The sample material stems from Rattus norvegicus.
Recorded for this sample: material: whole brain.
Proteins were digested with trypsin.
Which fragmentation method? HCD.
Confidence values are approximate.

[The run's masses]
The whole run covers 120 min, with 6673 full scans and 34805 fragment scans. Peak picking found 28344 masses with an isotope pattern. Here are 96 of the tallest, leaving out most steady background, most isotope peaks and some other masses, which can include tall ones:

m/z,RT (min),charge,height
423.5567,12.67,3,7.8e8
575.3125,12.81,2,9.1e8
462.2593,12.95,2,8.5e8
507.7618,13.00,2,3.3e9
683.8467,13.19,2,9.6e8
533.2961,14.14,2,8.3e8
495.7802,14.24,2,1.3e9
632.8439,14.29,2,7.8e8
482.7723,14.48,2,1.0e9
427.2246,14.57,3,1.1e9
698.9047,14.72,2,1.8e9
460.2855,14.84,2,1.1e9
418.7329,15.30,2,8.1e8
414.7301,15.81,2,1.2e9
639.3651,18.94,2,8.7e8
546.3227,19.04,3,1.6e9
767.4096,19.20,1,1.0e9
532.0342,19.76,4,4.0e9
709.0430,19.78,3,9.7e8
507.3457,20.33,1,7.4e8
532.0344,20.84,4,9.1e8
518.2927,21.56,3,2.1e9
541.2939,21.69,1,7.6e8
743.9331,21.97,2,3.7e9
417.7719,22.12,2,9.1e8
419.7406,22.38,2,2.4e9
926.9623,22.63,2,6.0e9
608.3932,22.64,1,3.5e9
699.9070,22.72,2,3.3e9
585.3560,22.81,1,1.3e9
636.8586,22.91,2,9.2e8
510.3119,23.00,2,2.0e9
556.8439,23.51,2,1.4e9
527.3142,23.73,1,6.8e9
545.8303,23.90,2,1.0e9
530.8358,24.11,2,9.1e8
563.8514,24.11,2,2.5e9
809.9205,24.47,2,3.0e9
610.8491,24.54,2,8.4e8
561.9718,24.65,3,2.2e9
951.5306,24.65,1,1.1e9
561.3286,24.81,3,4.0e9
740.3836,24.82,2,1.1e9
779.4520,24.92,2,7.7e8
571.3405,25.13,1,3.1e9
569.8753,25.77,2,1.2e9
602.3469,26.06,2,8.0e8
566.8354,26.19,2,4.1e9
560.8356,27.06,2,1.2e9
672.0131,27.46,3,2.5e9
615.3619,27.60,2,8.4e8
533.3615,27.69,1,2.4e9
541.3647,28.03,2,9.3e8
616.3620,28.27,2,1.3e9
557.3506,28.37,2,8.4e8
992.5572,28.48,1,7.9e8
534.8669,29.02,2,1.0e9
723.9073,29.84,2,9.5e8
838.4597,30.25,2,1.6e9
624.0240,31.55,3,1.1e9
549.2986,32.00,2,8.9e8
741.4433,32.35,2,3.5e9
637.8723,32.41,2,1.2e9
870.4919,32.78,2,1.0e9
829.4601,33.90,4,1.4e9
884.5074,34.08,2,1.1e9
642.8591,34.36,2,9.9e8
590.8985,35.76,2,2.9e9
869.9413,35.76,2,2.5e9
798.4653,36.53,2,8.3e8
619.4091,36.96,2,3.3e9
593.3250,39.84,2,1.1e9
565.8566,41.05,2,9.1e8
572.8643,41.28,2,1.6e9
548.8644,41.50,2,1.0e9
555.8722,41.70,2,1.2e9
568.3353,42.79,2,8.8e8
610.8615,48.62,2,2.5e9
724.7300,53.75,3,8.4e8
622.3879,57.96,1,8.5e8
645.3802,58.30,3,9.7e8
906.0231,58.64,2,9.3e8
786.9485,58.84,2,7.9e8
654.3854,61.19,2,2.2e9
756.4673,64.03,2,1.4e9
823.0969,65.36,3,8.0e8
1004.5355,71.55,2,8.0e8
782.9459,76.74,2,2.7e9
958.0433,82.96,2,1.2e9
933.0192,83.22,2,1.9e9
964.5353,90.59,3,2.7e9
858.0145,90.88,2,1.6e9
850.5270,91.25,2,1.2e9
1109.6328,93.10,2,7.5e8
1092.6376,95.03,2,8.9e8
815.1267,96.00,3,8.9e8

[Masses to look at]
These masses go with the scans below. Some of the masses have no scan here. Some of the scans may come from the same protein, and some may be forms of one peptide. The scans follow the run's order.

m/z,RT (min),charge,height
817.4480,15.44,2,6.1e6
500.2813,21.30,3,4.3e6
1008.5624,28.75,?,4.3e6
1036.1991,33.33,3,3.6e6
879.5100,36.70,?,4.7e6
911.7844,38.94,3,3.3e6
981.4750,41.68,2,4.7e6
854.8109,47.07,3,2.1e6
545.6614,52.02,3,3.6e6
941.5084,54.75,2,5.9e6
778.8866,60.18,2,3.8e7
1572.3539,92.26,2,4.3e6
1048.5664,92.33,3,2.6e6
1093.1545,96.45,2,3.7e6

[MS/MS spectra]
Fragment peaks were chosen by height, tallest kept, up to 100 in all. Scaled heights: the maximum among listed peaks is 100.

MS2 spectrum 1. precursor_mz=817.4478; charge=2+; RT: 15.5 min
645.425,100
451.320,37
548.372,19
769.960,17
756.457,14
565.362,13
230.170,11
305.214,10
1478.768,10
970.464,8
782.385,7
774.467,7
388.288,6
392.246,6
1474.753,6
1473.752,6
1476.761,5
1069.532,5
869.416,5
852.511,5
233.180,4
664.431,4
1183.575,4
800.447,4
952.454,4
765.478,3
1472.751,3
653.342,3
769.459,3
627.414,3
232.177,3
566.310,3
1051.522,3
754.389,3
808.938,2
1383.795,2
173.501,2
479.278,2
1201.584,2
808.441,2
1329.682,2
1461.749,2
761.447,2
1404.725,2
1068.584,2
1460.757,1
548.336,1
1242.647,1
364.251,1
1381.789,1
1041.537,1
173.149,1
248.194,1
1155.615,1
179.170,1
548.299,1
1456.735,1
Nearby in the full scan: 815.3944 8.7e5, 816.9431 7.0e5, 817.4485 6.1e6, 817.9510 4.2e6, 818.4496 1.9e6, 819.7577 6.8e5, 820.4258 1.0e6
Best candidate: [+304.2071]-SSSSESTVNK[+304.2071]
Estimated probability: 0.99
From: Sortilin-related VPS10 domain containing receptor 2 (Sorcs2, D3ZW09)
Explained peaks:
y1	451.320
y2	565.362
y3	664.431
y4	765.478
y5	852.511
y7	1068.584
y8	1155.615
y9	1242.647
b1	392.246
b2	479.278
b3	566.310
b4	653.342
b5	782.385
b6	869.416
b7	970.464
b8	1069.532
b9	1183.575
y2-NH3	548.336
b3-H2O	548.299
b7-H2O	952.454
b8-H2O	1051.522
a1	364.251
a5	754.389
a8	1041.537
p-H2O²⁺	808.441
p-NH3²⁺	808.938
whole tag	305.214

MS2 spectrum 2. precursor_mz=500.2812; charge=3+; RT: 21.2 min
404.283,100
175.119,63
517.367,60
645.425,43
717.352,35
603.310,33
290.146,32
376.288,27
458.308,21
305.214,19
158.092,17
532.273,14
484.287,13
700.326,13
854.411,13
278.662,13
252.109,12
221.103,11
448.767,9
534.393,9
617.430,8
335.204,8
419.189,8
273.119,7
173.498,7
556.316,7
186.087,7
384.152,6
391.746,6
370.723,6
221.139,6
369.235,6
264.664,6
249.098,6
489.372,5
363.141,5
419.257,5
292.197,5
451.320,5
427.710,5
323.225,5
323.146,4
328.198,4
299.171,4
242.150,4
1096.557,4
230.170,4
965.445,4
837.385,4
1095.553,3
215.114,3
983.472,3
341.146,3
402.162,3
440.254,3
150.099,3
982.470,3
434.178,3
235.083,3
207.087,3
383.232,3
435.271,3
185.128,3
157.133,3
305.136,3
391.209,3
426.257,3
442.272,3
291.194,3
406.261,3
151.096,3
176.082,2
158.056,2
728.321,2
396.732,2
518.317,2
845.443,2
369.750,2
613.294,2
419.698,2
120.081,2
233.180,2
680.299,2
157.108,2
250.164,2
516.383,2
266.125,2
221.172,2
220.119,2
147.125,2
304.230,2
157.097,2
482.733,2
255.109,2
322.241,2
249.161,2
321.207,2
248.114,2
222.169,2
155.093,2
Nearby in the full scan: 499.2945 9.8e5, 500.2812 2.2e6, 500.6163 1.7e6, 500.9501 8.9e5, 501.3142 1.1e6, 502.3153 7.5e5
Best candidate: [+304.2071]-VIQHNALEDR
Estimated probability: 0.99
From: Dynamin-like GTPase OPA1, mitochondrial (Opa1, Q2TA68)
Explained peaks:
y1	175.119
y2	290.146
y3	419.189
y4	532.273
y5	603.310
y6	717.352
y7	854.411
y7²⁺	427.710
y8	982.470
y9	1095.553
b1	404.283
b2	517.367
b3	645.425
b4²⁺	391.746
b5²⁺	448.767
b6²⁺	484.287
y1-H2O	157.108
y1-NH3	158.092
y2-NH3	273.119
y3-NH3	402.162
y6-NH3	700.326
y7-NH3	837.385
y8-NH3	965.445
y8-H2O²⁺	482.733
b4-NH3²⁺	383.232
b5-NH3²⁺	440.254
a1	376.288
a2	489.372
a3	617.430
int AL-CO	157.133
int AL	185.128
int NA	186.087
int IQ	242.150
int HN	252.109
int QH	266.125
int NAL	299.171
int HNA	323.146
whole tag	305.214
y8 iso1	983.472
y9 iso1	1096.557

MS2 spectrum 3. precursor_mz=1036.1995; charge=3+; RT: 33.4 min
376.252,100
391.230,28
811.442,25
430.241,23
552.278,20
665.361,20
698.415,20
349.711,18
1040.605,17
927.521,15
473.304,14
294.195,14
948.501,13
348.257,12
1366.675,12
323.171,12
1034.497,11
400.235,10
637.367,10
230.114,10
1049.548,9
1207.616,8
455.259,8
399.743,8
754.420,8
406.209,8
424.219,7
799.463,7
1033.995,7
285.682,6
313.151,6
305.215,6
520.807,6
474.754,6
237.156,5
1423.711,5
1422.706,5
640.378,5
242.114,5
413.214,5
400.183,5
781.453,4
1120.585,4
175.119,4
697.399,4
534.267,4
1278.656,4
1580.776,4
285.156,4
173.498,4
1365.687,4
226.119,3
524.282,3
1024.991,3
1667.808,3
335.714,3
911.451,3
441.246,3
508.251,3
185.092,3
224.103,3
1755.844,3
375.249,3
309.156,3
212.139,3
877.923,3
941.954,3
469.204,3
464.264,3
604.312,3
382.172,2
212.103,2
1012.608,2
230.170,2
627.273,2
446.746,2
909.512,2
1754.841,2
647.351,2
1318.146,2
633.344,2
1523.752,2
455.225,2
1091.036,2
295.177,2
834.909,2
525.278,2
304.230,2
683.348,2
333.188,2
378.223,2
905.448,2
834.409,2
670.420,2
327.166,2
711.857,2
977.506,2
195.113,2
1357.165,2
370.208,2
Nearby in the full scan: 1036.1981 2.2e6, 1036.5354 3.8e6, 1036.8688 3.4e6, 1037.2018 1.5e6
Best candidate: [+304.2071]-APPQTQLPSGASSGTGSASATHGGGPLPGTR
Estimated probability: 0.99
From: Large proline-rich protein BAG6 (Bag6, Q6MG49)
Explained peaks:
y1	175.119
y3	333.188
y4	430.241
y6	640.378
y7	697.399
y8	754.420
y9	811.442
y10	948.501
y10²⁺	474.754
y11	1049.548
y11²⁺	525.278
y12	1120.585
y13	1207.616
y13²⁺	604.312
y14	1278.656
y15	1365.687
y15²⁺	683.348
y16	1422.706
y16²⁺	711.857
y17	1523.752
y18	1580.776
y19	1667.808
y19²⁺	834.409
y20	1754.841
y20²⁺	877.923
y22²⁺	941.954
y24²⁺	1033.995
b1	376.252
b2	473.304
b4	698.415
b5	799.463
b6	927.521
b7	1040.605
y4-NH3	413.214
y12-NH3²⁺	552.278
y24-H2O²⁺	1024.991
y30-H2O²⁺	1357.165
b5-H2O	781.453
b6-H2O	909.512
a1	348.257
a4	670.420
a7	1012.608
int PS	185.092
int PP	195.113
int GGP	212.103
int PSG-H2O	224.103
int PQ	226.119
int QT	230.114
int PSG	242.114
int PQT-H2O	309.156
int PSGA	313.151
int PPQ	323.171
int PQT	327.166
int PSGAS	400.183
int PPQT	424.219
int PQTQ	455.225
int PPQTQL	665.361
whole tag	305.215
y19²⁺ iso1	834.909
y24²⁺ iso1	1034.497
y16 iso1	1423.711
y20 iso1	1755.844

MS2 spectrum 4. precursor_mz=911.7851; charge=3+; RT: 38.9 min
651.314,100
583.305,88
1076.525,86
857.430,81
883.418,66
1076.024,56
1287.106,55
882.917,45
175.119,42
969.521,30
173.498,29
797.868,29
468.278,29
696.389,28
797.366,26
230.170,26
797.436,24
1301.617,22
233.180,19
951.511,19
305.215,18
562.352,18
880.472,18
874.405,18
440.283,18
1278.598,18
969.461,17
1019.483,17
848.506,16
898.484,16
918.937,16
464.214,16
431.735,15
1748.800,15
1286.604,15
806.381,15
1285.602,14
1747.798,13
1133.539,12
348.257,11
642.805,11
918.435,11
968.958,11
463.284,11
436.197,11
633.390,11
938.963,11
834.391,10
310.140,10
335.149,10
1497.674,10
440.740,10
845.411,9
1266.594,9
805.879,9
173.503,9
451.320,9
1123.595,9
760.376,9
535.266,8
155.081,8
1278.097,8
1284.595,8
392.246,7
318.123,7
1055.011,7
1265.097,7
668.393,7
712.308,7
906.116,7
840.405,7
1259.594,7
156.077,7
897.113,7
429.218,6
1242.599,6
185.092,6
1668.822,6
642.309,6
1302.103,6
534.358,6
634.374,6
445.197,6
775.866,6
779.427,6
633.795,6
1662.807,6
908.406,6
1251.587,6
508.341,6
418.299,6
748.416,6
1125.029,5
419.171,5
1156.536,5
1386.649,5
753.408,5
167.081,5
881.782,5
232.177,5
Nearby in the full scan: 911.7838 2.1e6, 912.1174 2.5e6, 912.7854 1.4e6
Best candidate: [+304.2071]-YDITTAPGPPDQC[+57.0215]RPPQVTC[+57.0215]R
Estimated probability: 0.99
From: Fibronectin type III domain containing 3a (Fndc3a, A0A8I6AXU9)
Explained peaks:
y1	175.119
y2	335.149
y3	436.197
y4	535.266
y6	760.376
y7	857.430
y7²⁺	429.218
y10	1301.617
y10²⁺	651.314
y13²⁺	805.879
y14²⁺	834.391
y15²⁺	882.917
y16²⁺	918.435
y17²⁺	968.958
y18²⁺	1019.483
y19²⁺	1076.024
y20²⁺	1133.539
b1	468.278
b2	583.305
b3	696.389
b4	797.436
b5	898.484
b6	969.521
b8	1123.595
b14²⁺	938.963
y2-NH3	318.123
y3-NH3	419.171
y7-NH3	840.405
y9-NH3	1156.536
y10-NH3	1284.595
y10-H2O²⁺	642.309
y10-NH3²⁺	642.805
y13-NH3²⁺	797.366
y15-NH3	1747.798
y15-NH3²⁺	874.405
y20-NH3²⁺	1125.029
b4-H2O	779.427
b5-H2O	880.472
b6-H2O	951.511
a1	440.283
a3	668.393
p-NH3³⁺	906.116
int PG	155.081
int PPD	310.140
int QC[+57.0215]R	445.197
int PGPPD	464.214
whole tag	305.215
y13-NH3²⁺ iso1	797.868
y13²⁺ iso1	806.381
y15²⁺ iso1	883.418
y16²⁺ iso1	918.937
y17²⁺ iso1	969.461
y19²⁺ iso1	1076.525
y15-NH3 iso1	1748.800

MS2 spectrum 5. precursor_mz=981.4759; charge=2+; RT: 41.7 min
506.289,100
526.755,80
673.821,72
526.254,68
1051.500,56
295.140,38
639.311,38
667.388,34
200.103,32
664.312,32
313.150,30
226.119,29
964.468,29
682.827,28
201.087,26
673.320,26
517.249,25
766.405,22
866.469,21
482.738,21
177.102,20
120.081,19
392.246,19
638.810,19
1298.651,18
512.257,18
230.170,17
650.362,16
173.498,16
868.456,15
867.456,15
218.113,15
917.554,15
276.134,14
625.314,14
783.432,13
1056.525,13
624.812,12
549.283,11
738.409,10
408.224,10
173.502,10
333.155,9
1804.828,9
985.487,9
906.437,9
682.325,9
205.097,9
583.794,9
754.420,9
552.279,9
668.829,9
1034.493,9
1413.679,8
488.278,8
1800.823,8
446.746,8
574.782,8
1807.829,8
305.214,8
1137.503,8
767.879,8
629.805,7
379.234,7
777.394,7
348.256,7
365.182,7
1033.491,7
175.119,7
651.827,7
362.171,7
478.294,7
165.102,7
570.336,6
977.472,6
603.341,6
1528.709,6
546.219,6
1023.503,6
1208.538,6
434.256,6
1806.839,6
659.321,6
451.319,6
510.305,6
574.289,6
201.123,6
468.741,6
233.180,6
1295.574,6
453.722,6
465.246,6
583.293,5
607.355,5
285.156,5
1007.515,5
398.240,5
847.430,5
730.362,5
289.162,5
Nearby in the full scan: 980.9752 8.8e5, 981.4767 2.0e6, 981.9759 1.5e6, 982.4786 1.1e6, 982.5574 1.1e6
Best candidate: [+304.2071]-EDDLEAC[+57.0215]ASPPALGGR
Estimated probability: 0.90
From: Leucine-rich repeat and fibronectin type-III domain-containing protein 3 (Lrfn3, B0BNK7)
Explained peaks:
y1	175.119
y3	289.162
y6	570.336
y7	667.388
y8	754.420
y10	985.487
y11	1056.525
y13	1298.651
y14	1413.679
y15	1528.709
b1	434.256
b2	549.283
b3	664.312
b4	777.394
b5	906.437
b6	977.472
b7	1137.503
b8	1208.538
b9	1295.574
y7-NH3	650.362
whole tag	305.214

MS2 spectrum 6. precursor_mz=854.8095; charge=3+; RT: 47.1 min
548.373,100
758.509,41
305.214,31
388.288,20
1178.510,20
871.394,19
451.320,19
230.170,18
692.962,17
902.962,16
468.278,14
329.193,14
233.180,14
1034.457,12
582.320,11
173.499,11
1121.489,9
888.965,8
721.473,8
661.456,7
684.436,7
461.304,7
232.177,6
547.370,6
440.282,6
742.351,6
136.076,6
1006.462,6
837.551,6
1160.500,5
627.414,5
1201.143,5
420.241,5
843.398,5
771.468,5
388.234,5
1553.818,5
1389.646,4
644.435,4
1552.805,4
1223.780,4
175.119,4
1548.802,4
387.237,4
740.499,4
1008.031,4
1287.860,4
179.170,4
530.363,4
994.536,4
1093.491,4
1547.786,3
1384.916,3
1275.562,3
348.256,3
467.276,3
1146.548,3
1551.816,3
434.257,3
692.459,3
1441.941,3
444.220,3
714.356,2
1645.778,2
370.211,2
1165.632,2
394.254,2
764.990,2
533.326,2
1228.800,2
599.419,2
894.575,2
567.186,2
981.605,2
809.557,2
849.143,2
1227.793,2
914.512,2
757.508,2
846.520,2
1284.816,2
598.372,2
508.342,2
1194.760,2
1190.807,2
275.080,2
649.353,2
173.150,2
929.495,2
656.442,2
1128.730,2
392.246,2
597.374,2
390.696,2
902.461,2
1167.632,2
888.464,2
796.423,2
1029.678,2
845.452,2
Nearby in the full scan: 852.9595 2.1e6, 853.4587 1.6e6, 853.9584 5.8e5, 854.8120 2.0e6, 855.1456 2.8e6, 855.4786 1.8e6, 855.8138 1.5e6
Best candidate: [+304.2071]-YNC[+57.0215]EYSGPPK[+304.2071]PLPK[+304.2071]
Estimated probability: 0.99
From: NPC intracellular cholesterol transporter 1 (Npc1, G3V7K5)
Explained peaks:
y1	451.320
y2	548.373
y3	661.456
y4	758.509
y5	1190.807
y6	1287.860
y6²⁺	644.435
y7	1384.916
y7²⁺	692.962
y8	1441.941
y8²⁺	721.473
y9²⁺	764.990
y10²⁺	846.520
b1	468.278
b2	582.320
b3	742.351
b4	871.394
b5	1034.457
b6	1121.489
b7	1178.510
b8	1275.562
b10²⁺	902.962
b12²⁺	1008.031
y2-H2O	530.363
y4-H2O	740.499
b7-H2O	1160.500
a1	440.282
a3	714.356
a4	843.398
a5	1006.462
a6	1093.491
p-NH3³⁺	849.143
int NC[+57.0215]	275.080
int NC[+57.0215]EY	567.186
int PPK[+304.2071]	627.414
int GPPK[+304.2071]	684.436
int PPK[+304.2071]PL	837.551
immonium Y	136.076
whole tag	305.214

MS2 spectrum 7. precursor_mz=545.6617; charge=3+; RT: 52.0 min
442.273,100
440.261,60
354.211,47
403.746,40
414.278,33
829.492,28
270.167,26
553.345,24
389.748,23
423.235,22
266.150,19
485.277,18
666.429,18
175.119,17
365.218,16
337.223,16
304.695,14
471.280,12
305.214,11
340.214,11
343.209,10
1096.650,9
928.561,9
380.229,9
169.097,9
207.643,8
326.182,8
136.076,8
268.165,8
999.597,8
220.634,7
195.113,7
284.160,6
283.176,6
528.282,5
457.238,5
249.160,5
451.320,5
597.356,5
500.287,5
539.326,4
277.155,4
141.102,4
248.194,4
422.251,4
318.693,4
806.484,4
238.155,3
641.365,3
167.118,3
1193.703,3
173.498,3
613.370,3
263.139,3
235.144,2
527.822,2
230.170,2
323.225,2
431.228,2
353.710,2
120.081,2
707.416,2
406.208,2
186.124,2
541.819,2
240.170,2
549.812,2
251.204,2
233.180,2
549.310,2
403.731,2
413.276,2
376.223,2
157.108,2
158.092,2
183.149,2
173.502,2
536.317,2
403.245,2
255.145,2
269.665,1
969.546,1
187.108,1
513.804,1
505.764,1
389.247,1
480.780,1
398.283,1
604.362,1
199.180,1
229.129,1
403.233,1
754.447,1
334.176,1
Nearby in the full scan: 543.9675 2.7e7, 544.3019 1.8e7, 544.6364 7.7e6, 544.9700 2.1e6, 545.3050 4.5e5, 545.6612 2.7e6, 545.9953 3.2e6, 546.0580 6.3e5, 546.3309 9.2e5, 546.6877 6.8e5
Best candidate: [+304.2071]-HPPAVYLLPPAR
Estimated probability: 0.99
From: Igh-6 protein (Igh-6, Q569B3)
Explained peaks:
y1	175.119
y3	343.209
y4	440.261
y4²⁺	220.634
y5	553.345
y6	666.429
y7	829.492
y8	928.561
y9	999.597
y10	1096.650
y11	1193.703
y11²⁺	597.356
b1	442.273
b2	539.326
b2²⁺	270.167
b3²⁺	318.693
b4	707.416
b4²⁺	354.211
b5	806.484
b5²⁺	403.746
b6	969.546
b6²⁺	485.277
b7²⁺	541.819
y1-H2O	157.108
y1-NH3	158.092
y2-NH3	229.129
y3-NH3	326.182
y4-H2O	422.251
y4-NH3	423.235
y5-NH3	536.317
a1	414.278
int PA-CO	141.102
int PP-CO	167.118
int PA	169.097
int PP	195.113
int VY-CO	235.144
int YL-CO	249.160
int VY	263.139
int PPA	266.150
int PAV	268.165
int YL	277.155
int AVY	334.176
int PPAV	365.218
int VYL	376.223
int PAVY	431.228
int PPAVY	528.282
int PPAVYL	641.365
immonium Y	136.076
whole tag	305.214

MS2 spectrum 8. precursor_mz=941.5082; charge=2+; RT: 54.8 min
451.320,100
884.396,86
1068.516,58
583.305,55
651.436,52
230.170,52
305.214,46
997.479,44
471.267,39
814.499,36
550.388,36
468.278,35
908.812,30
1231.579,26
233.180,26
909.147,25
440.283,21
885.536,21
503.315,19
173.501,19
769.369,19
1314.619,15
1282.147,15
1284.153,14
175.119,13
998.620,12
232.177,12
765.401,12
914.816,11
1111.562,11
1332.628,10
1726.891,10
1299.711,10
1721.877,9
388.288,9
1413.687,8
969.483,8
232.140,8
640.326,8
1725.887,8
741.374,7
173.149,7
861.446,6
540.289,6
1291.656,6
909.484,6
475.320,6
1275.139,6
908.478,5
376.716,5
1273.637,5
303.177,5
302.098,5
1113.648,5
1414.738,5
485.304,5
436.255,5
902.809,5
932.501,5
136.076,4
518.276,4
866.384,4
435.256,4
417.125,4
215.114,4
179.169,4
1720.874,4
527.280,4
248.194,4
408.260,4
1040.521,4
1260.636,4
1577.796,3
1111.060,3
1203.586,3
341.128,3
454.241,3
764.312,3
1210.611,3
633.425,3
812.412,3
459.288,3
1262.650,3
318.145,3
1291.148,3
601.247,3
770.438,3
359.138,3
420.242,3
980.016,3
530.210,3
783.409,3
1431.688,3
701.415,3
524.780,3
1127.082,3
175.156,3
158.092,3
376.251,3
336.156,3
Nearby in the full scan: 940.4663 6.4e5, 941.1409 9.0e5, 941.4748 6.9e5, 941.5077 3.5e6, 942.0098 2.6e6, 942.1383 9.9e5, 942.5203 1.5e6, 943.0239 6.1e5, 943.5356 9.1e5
Best candidate: [+304.2071]-YDGEDLAYTVK[+304.2071]
Estimated probability: 0.99
From: Fibronectin type III domain containing 3a (Fndc3a, A0A8I6AXU9)
Explained peaks:
y1	451.320
y2	550.388
y3	651.436
y4	814.499
y5	885.536
y6	998.620
y7	1113.648
y9	1299.711
y10	1414.738
b1	468.278
b2	583.305
b3	640.326
b4	769.369
b5	884.396
b6	997.479
b7	1068.516
b8	1231.579
b9	1332.628
b10	1431.688
y3-H2O	633.425
b5-H2O	866.384
b9-H2O	1314.619
b10-H2O	1413.687
a1	440.283
a4	741.374
a6	969.483
a7	1040.521
a8	1203.586
p-H2O²⁺	932.501
int DGE	302.098
int AYT-H2O	318.145
int AYT	336.156
int DGED	417.125
immonium Y	136.076
whole tag	305.214

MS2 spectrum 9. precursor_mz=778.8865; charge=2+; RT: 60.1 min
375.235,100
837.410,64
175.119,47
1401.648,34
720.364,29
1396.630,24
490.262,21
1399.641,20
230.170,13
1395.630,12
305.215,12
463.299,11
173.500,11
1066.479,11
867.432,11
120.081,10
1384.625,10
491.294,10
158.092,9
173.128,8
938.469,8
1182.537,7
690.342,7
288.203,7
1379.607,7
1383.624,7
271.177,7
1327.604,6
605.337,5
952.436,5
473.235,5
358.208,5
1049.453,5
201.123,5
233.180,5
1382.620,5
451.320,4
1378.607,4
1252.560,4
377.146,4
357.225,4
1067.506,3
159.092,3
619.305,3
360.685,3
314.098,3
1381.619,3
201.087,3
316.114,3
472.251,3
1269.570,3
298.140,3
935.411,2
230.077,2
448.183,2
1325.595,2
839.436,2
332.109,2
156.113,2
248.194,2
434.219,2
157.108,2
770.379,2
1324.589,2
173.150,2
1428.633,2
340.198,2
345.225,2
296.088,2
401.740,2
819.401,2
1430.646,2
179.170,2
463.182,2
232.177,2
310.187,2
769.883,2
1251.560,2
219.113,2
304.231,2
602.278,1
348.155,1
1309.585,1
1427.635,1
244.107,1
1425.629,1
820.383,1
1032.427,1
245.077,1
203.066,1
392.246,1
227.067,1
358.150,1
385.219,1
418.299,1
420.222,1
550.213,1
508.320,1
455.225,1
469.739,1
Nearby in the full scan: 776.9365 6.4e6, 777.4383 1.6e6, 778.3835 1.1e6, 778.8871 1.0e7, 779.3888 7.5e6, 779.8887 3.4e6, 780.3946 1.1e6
Best candidate: [+304.2071]-WNDFAEDSLR
Estimated probability: 0.99
From: Dynamin-like GTPase OPA1, mitochondrial (Opa1, Q2TA68)
Explained peaks:
y1	175.119
y2	288.203
y3	375.235
y4	490.262
y5	619.305
y6	690.342
y7	837.410
y8	952.436
y9	1066.479
b1	491.294
b2	605.337
b3	720.364
b4	867.432
b5	938.469
b6	1067.506
b7	1182.537
b8	1269.570
y1-H2O	157.108
y1-NH3	158.092
y2-NH3	271.177
y3-H2O	357.225
y3-NH3	358.208
y4-H2O	472.251
y4-NH3	473.235
y5-NH3	602.278
y7-H2O	819.401
y7-NH3	820.383
y8-NH3	935.411
y9-NH3	1049.453
b8-H2O	1251.560
a1	463.299
a4	839.436
p-H2O²⁺	769.883
p-NH3²⁺	770.379
int SL-CO	173.128
int AE	201.087
int SL	201.123
int DS	203.066
int FA	219.113
int ED-H2O	227.067
int ND	230.077
int ED	245.077
int EDS-H2O	314.098
int AED	316.114
int EDS	332.109
int FAE	348.155
int NDF	377.146
int NDFA	448.183
int DFAE	463.182
immonium F	120.081
immonium W	159.092
whole tag	305.215

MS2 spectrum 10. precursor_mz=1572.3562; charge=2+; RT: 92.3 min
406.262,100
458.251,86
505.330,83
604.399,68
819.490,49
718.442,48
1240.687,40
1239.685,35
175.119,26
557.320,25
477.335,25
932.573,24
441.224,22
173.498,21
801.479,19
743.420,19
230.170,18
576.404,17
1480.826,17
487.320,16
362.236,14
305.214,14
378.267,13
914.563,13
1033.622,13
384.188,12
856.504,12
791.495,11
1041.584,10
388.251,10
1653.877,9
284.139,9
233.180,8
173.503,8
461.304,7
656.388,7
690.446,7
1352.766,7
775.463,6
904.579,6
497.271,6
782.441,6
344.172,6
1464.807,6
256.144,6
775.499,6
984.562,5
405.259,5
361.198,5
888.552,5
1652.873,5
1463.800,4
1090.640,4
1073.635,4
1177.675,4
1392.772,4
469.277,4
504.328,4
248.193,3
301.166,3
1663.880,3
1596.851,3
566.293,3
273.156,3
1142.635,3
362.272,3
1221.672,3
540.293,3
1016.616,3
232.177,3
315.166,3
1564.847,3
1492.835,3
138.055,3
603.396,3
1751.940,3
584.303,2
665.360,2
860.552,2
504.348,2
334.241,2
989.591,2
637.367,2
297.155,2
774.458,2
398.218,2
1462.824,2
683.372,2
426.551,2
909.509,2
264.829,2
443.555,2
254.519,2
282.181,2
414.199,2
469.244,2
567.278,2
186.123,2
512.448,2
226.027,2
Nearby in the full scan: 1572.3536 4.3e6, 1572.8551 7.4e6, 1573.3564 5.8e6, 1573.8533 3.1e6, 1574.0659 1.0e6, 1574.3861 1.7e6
Best candidate: [+304.2071]-TVVNTITGSTNVGDQLPTGQLSVVPWR
Estimated probability: 0.99
From: AP-3 complex subunit mu-2 (Ap3m2, P53678)
Explained peaks:
y1	175.119
y2	361.198
y3	458.251
y4	557.320
y5	656.388
y6	743.420
y7	856.504
y8	984.562
y9	1041.584
y10	1142.635
y11	1239.685
y12	1352.766
y13	1480.826
y15	1652.873
y16	1751.940
b1	406.262
b2	505.330
b3	604.399
b4	718.442
b5	819.490
b6	932.573
b7	1033.622
b8	1090.640
b9	1177.675
b11	1392.772
b14	1663.880
y2-NH3	344.172
y3-NH3	441.224
y4-NH3	540.293
y11-H2O	1221.672
y13-H2O	1462.824
y13-NH3	1463.800
b2-H2O	487.320
b5-H2O	801.479
b6-H2O	914.563
a1	378.267
a2	477.335
a3	576.404
a4	690.446
a5	791.495
a6	904.579
int PW-CO	256.144
int PW	284.139
int VNT-H2O	297.155
int VNT	315.166
int PTGQ	384.188
int GDQL	414.199
int PTGQL	497.271
int PTGQLS	584.303
whole tag	305.214
y11 iso1	1240.687
y13-NH3 iso1	1464.807

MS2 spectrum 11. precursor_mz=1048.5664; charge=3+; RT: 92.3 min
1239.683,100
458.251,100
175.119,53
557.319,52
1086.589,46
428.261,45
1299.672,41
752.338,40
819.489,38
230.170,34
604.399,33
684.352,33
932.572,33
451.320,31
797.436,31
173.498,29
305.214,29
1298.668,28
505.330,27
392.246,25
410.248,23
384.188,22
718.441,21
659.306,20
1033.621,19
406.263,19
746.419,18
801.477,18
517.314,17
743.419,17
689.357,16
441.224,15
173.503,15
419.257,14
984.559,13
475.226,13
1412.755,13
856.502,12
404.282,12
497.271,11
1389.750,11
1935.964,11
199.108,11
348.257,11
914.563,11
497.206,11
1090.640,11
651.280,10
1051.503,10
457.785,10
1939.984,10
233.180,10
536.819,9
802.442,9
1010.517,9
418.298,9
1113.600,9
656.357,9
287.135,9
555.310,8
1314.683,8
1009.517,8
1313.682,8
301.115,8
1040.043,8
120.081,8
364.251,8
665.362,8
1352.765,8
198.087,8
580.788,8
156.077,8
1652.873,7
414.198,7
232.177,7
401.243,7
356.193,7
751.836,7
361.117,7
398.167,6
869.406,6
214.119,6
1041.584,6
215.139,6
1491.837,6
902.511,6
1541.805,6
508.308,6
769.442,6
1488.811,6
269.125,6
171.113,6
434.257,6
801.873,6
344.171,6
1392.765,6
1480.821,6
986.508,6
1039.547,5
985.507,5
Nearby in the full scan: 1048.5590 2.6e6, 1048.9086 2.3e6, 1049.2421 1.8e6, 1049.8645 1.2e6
Same neutral mass as scan 10, at another charge and at about the same time. Recurring here: that scan's y6, y7, y8, y9, y11, y12, y13 and y15.
Best candidate: [+304.2071]-TVVNTITGSTNVGDQLPTGQLSVVPWR
Estimated probability: 0.99
From: AP-3 complex subunit mu-2 (Ap3m2, P53678)
Explained peaks:
y1	175.119
y3	458.251
y4	557.319
y6	743.419
y7	856.502
y8	984.559
y9	1041.584
y11	1239.683
y12	1352.765
y13	1480.821
y15	1652.873
b1	406.263
b2	505.330
b3	604.399
b4	718.441
b5	819.489
b6	932.572
b7	1033.621
b8	1090.640
b11	1392.765
b12	1491.837
y2-NH3	344.171
y3-NH3	441.224
b5-H2O	801.477
b6-H2O	914.563
int TGQ-H2O	269.125
int TGQ	287.135
int GDQ	301.115
int PTGQ	384.188
int GDQL	414.198
int PTGQL	497.271
whole tag	305.214

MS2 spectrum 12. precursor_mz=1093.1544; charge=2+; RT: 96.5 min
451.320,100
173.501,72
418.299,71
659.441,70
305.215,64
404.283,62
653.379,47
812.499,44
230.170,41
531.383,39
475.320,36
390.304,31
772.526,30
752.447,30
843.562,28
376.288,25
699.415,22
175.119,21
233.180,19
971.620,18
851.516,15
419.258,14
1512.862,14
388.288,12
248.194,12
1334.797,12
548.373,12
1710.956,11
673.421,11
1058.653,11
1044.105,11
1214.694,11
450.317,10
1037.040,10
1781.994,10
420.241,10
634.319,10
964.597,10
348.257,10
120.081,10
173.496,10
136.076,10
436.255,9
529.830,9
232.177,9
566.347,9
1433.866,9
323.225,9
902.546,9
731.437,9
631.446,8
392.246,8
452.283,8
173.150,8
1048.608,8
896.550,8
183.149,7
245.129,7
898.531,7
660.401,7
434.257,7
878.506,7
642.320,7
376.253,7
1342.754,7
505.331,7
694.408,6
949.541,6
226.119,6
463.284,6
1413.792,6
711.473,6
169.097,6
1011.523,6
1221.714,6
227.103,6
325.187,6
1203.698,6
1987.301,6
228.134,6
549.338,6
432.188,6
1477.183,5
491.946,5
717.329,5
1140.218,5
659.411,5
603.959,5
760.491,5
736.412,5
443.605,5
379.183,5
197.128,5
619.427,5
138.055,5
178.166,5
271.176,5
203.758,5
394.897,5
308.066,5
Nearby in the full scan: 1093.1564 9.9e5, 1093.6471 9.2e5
Best candidate: [+304.2071]-ILQIAQSYLVVSDK[+304.2071]
Estimated probability: 0.99
From: Tubulin-specific chaperone D (Tbcd, A0A8I5ZJB6)
Explained peaks:
y1	451.320
y2	566.347
y3	653.379
y4	752.447
y5	851.516
y6	964.597
y8	1214.694
y9	1342.754
y10	1413.792
b1	418.299
b2	531.383
b3	659.441
b4	772.526
b5	843.562
b6	971.620
b7	1058.653
b8	1221.714
b9	1334.797
b10	1433.866
b8-H2O	1203.698
a1	390.304
a3	631.446
immonium Y	136.076
whole tag	305.215

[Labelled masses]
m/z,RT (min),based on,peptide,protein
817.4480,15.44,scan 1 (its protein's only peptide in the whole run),[+304.2071]-SSSSESTVNK[+304.2071],Sorcs2 (rests on one peptide)
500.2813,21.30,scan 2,[+304.2071]-VIQHNALEDR,Opa1
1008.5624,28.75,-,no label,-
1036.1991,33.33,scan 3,[+304.2071]-APPQTQLPSGASSGTGSASATHGGGPLPGTR,Bag6
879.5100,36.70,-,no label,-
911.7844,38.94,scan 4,[+304.2071]-YDITTAPGPPDQC[+57.0215]RPPQVTC[+57.0215]R,Fndc3a
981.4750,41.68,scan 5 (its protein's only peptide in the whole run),[+304.2071]-EDDLEAC[+57.0215]ASPPALGGR,Lrfn3 (rests on one peptide)
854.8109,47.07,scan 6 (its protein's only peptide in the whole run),[+304.2071]-YNC[+57.0215]EYSGPPK[+304.2071]PLPK[+304.2071],Npc1 (rests on one peptide)
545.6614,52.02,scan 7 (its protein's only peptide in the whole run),[+304.2071]-HPPAVYLLPPAR,Igh-6 (rests on one peptide)
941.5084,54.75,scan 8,[+304.2071]-YDGEDLAYTVK[+304.2071],Fndc3a
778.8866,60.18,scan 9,[+304.2071]-WNDFAEDSLR,Opa1
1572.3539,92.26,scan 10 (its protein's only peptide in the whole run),[+304.2071]-TVVNTITGSTNVGDQLPTGQLSVVPWR,Ap3m2 (rests on one peptide)
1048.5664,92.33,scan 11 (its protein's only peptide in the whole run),[+304.2071]-TVVNTITGSTNVGDQLPTGQLSVVPWR,Ap3m2 (rests on one peptide)
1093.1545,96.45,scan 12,[+304.2071]-ILQIAQSYLVVSDK[+304.2071],Tbcd

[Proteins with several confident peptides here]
- Scans 2 and 9: 2 peptides of Dynamin-like GTPase OPA1, mitochondrial (Opa1, Q2TA68). These scans cover residues 714-733 of its 960 residues.
- Scans 4 and 8: 2 peptides of Fibronectin type III domain containing 3a (Fndc3a, A0A8I6AXU9). These scans cover residues 538-548 and 770-790 of its 1218 residues.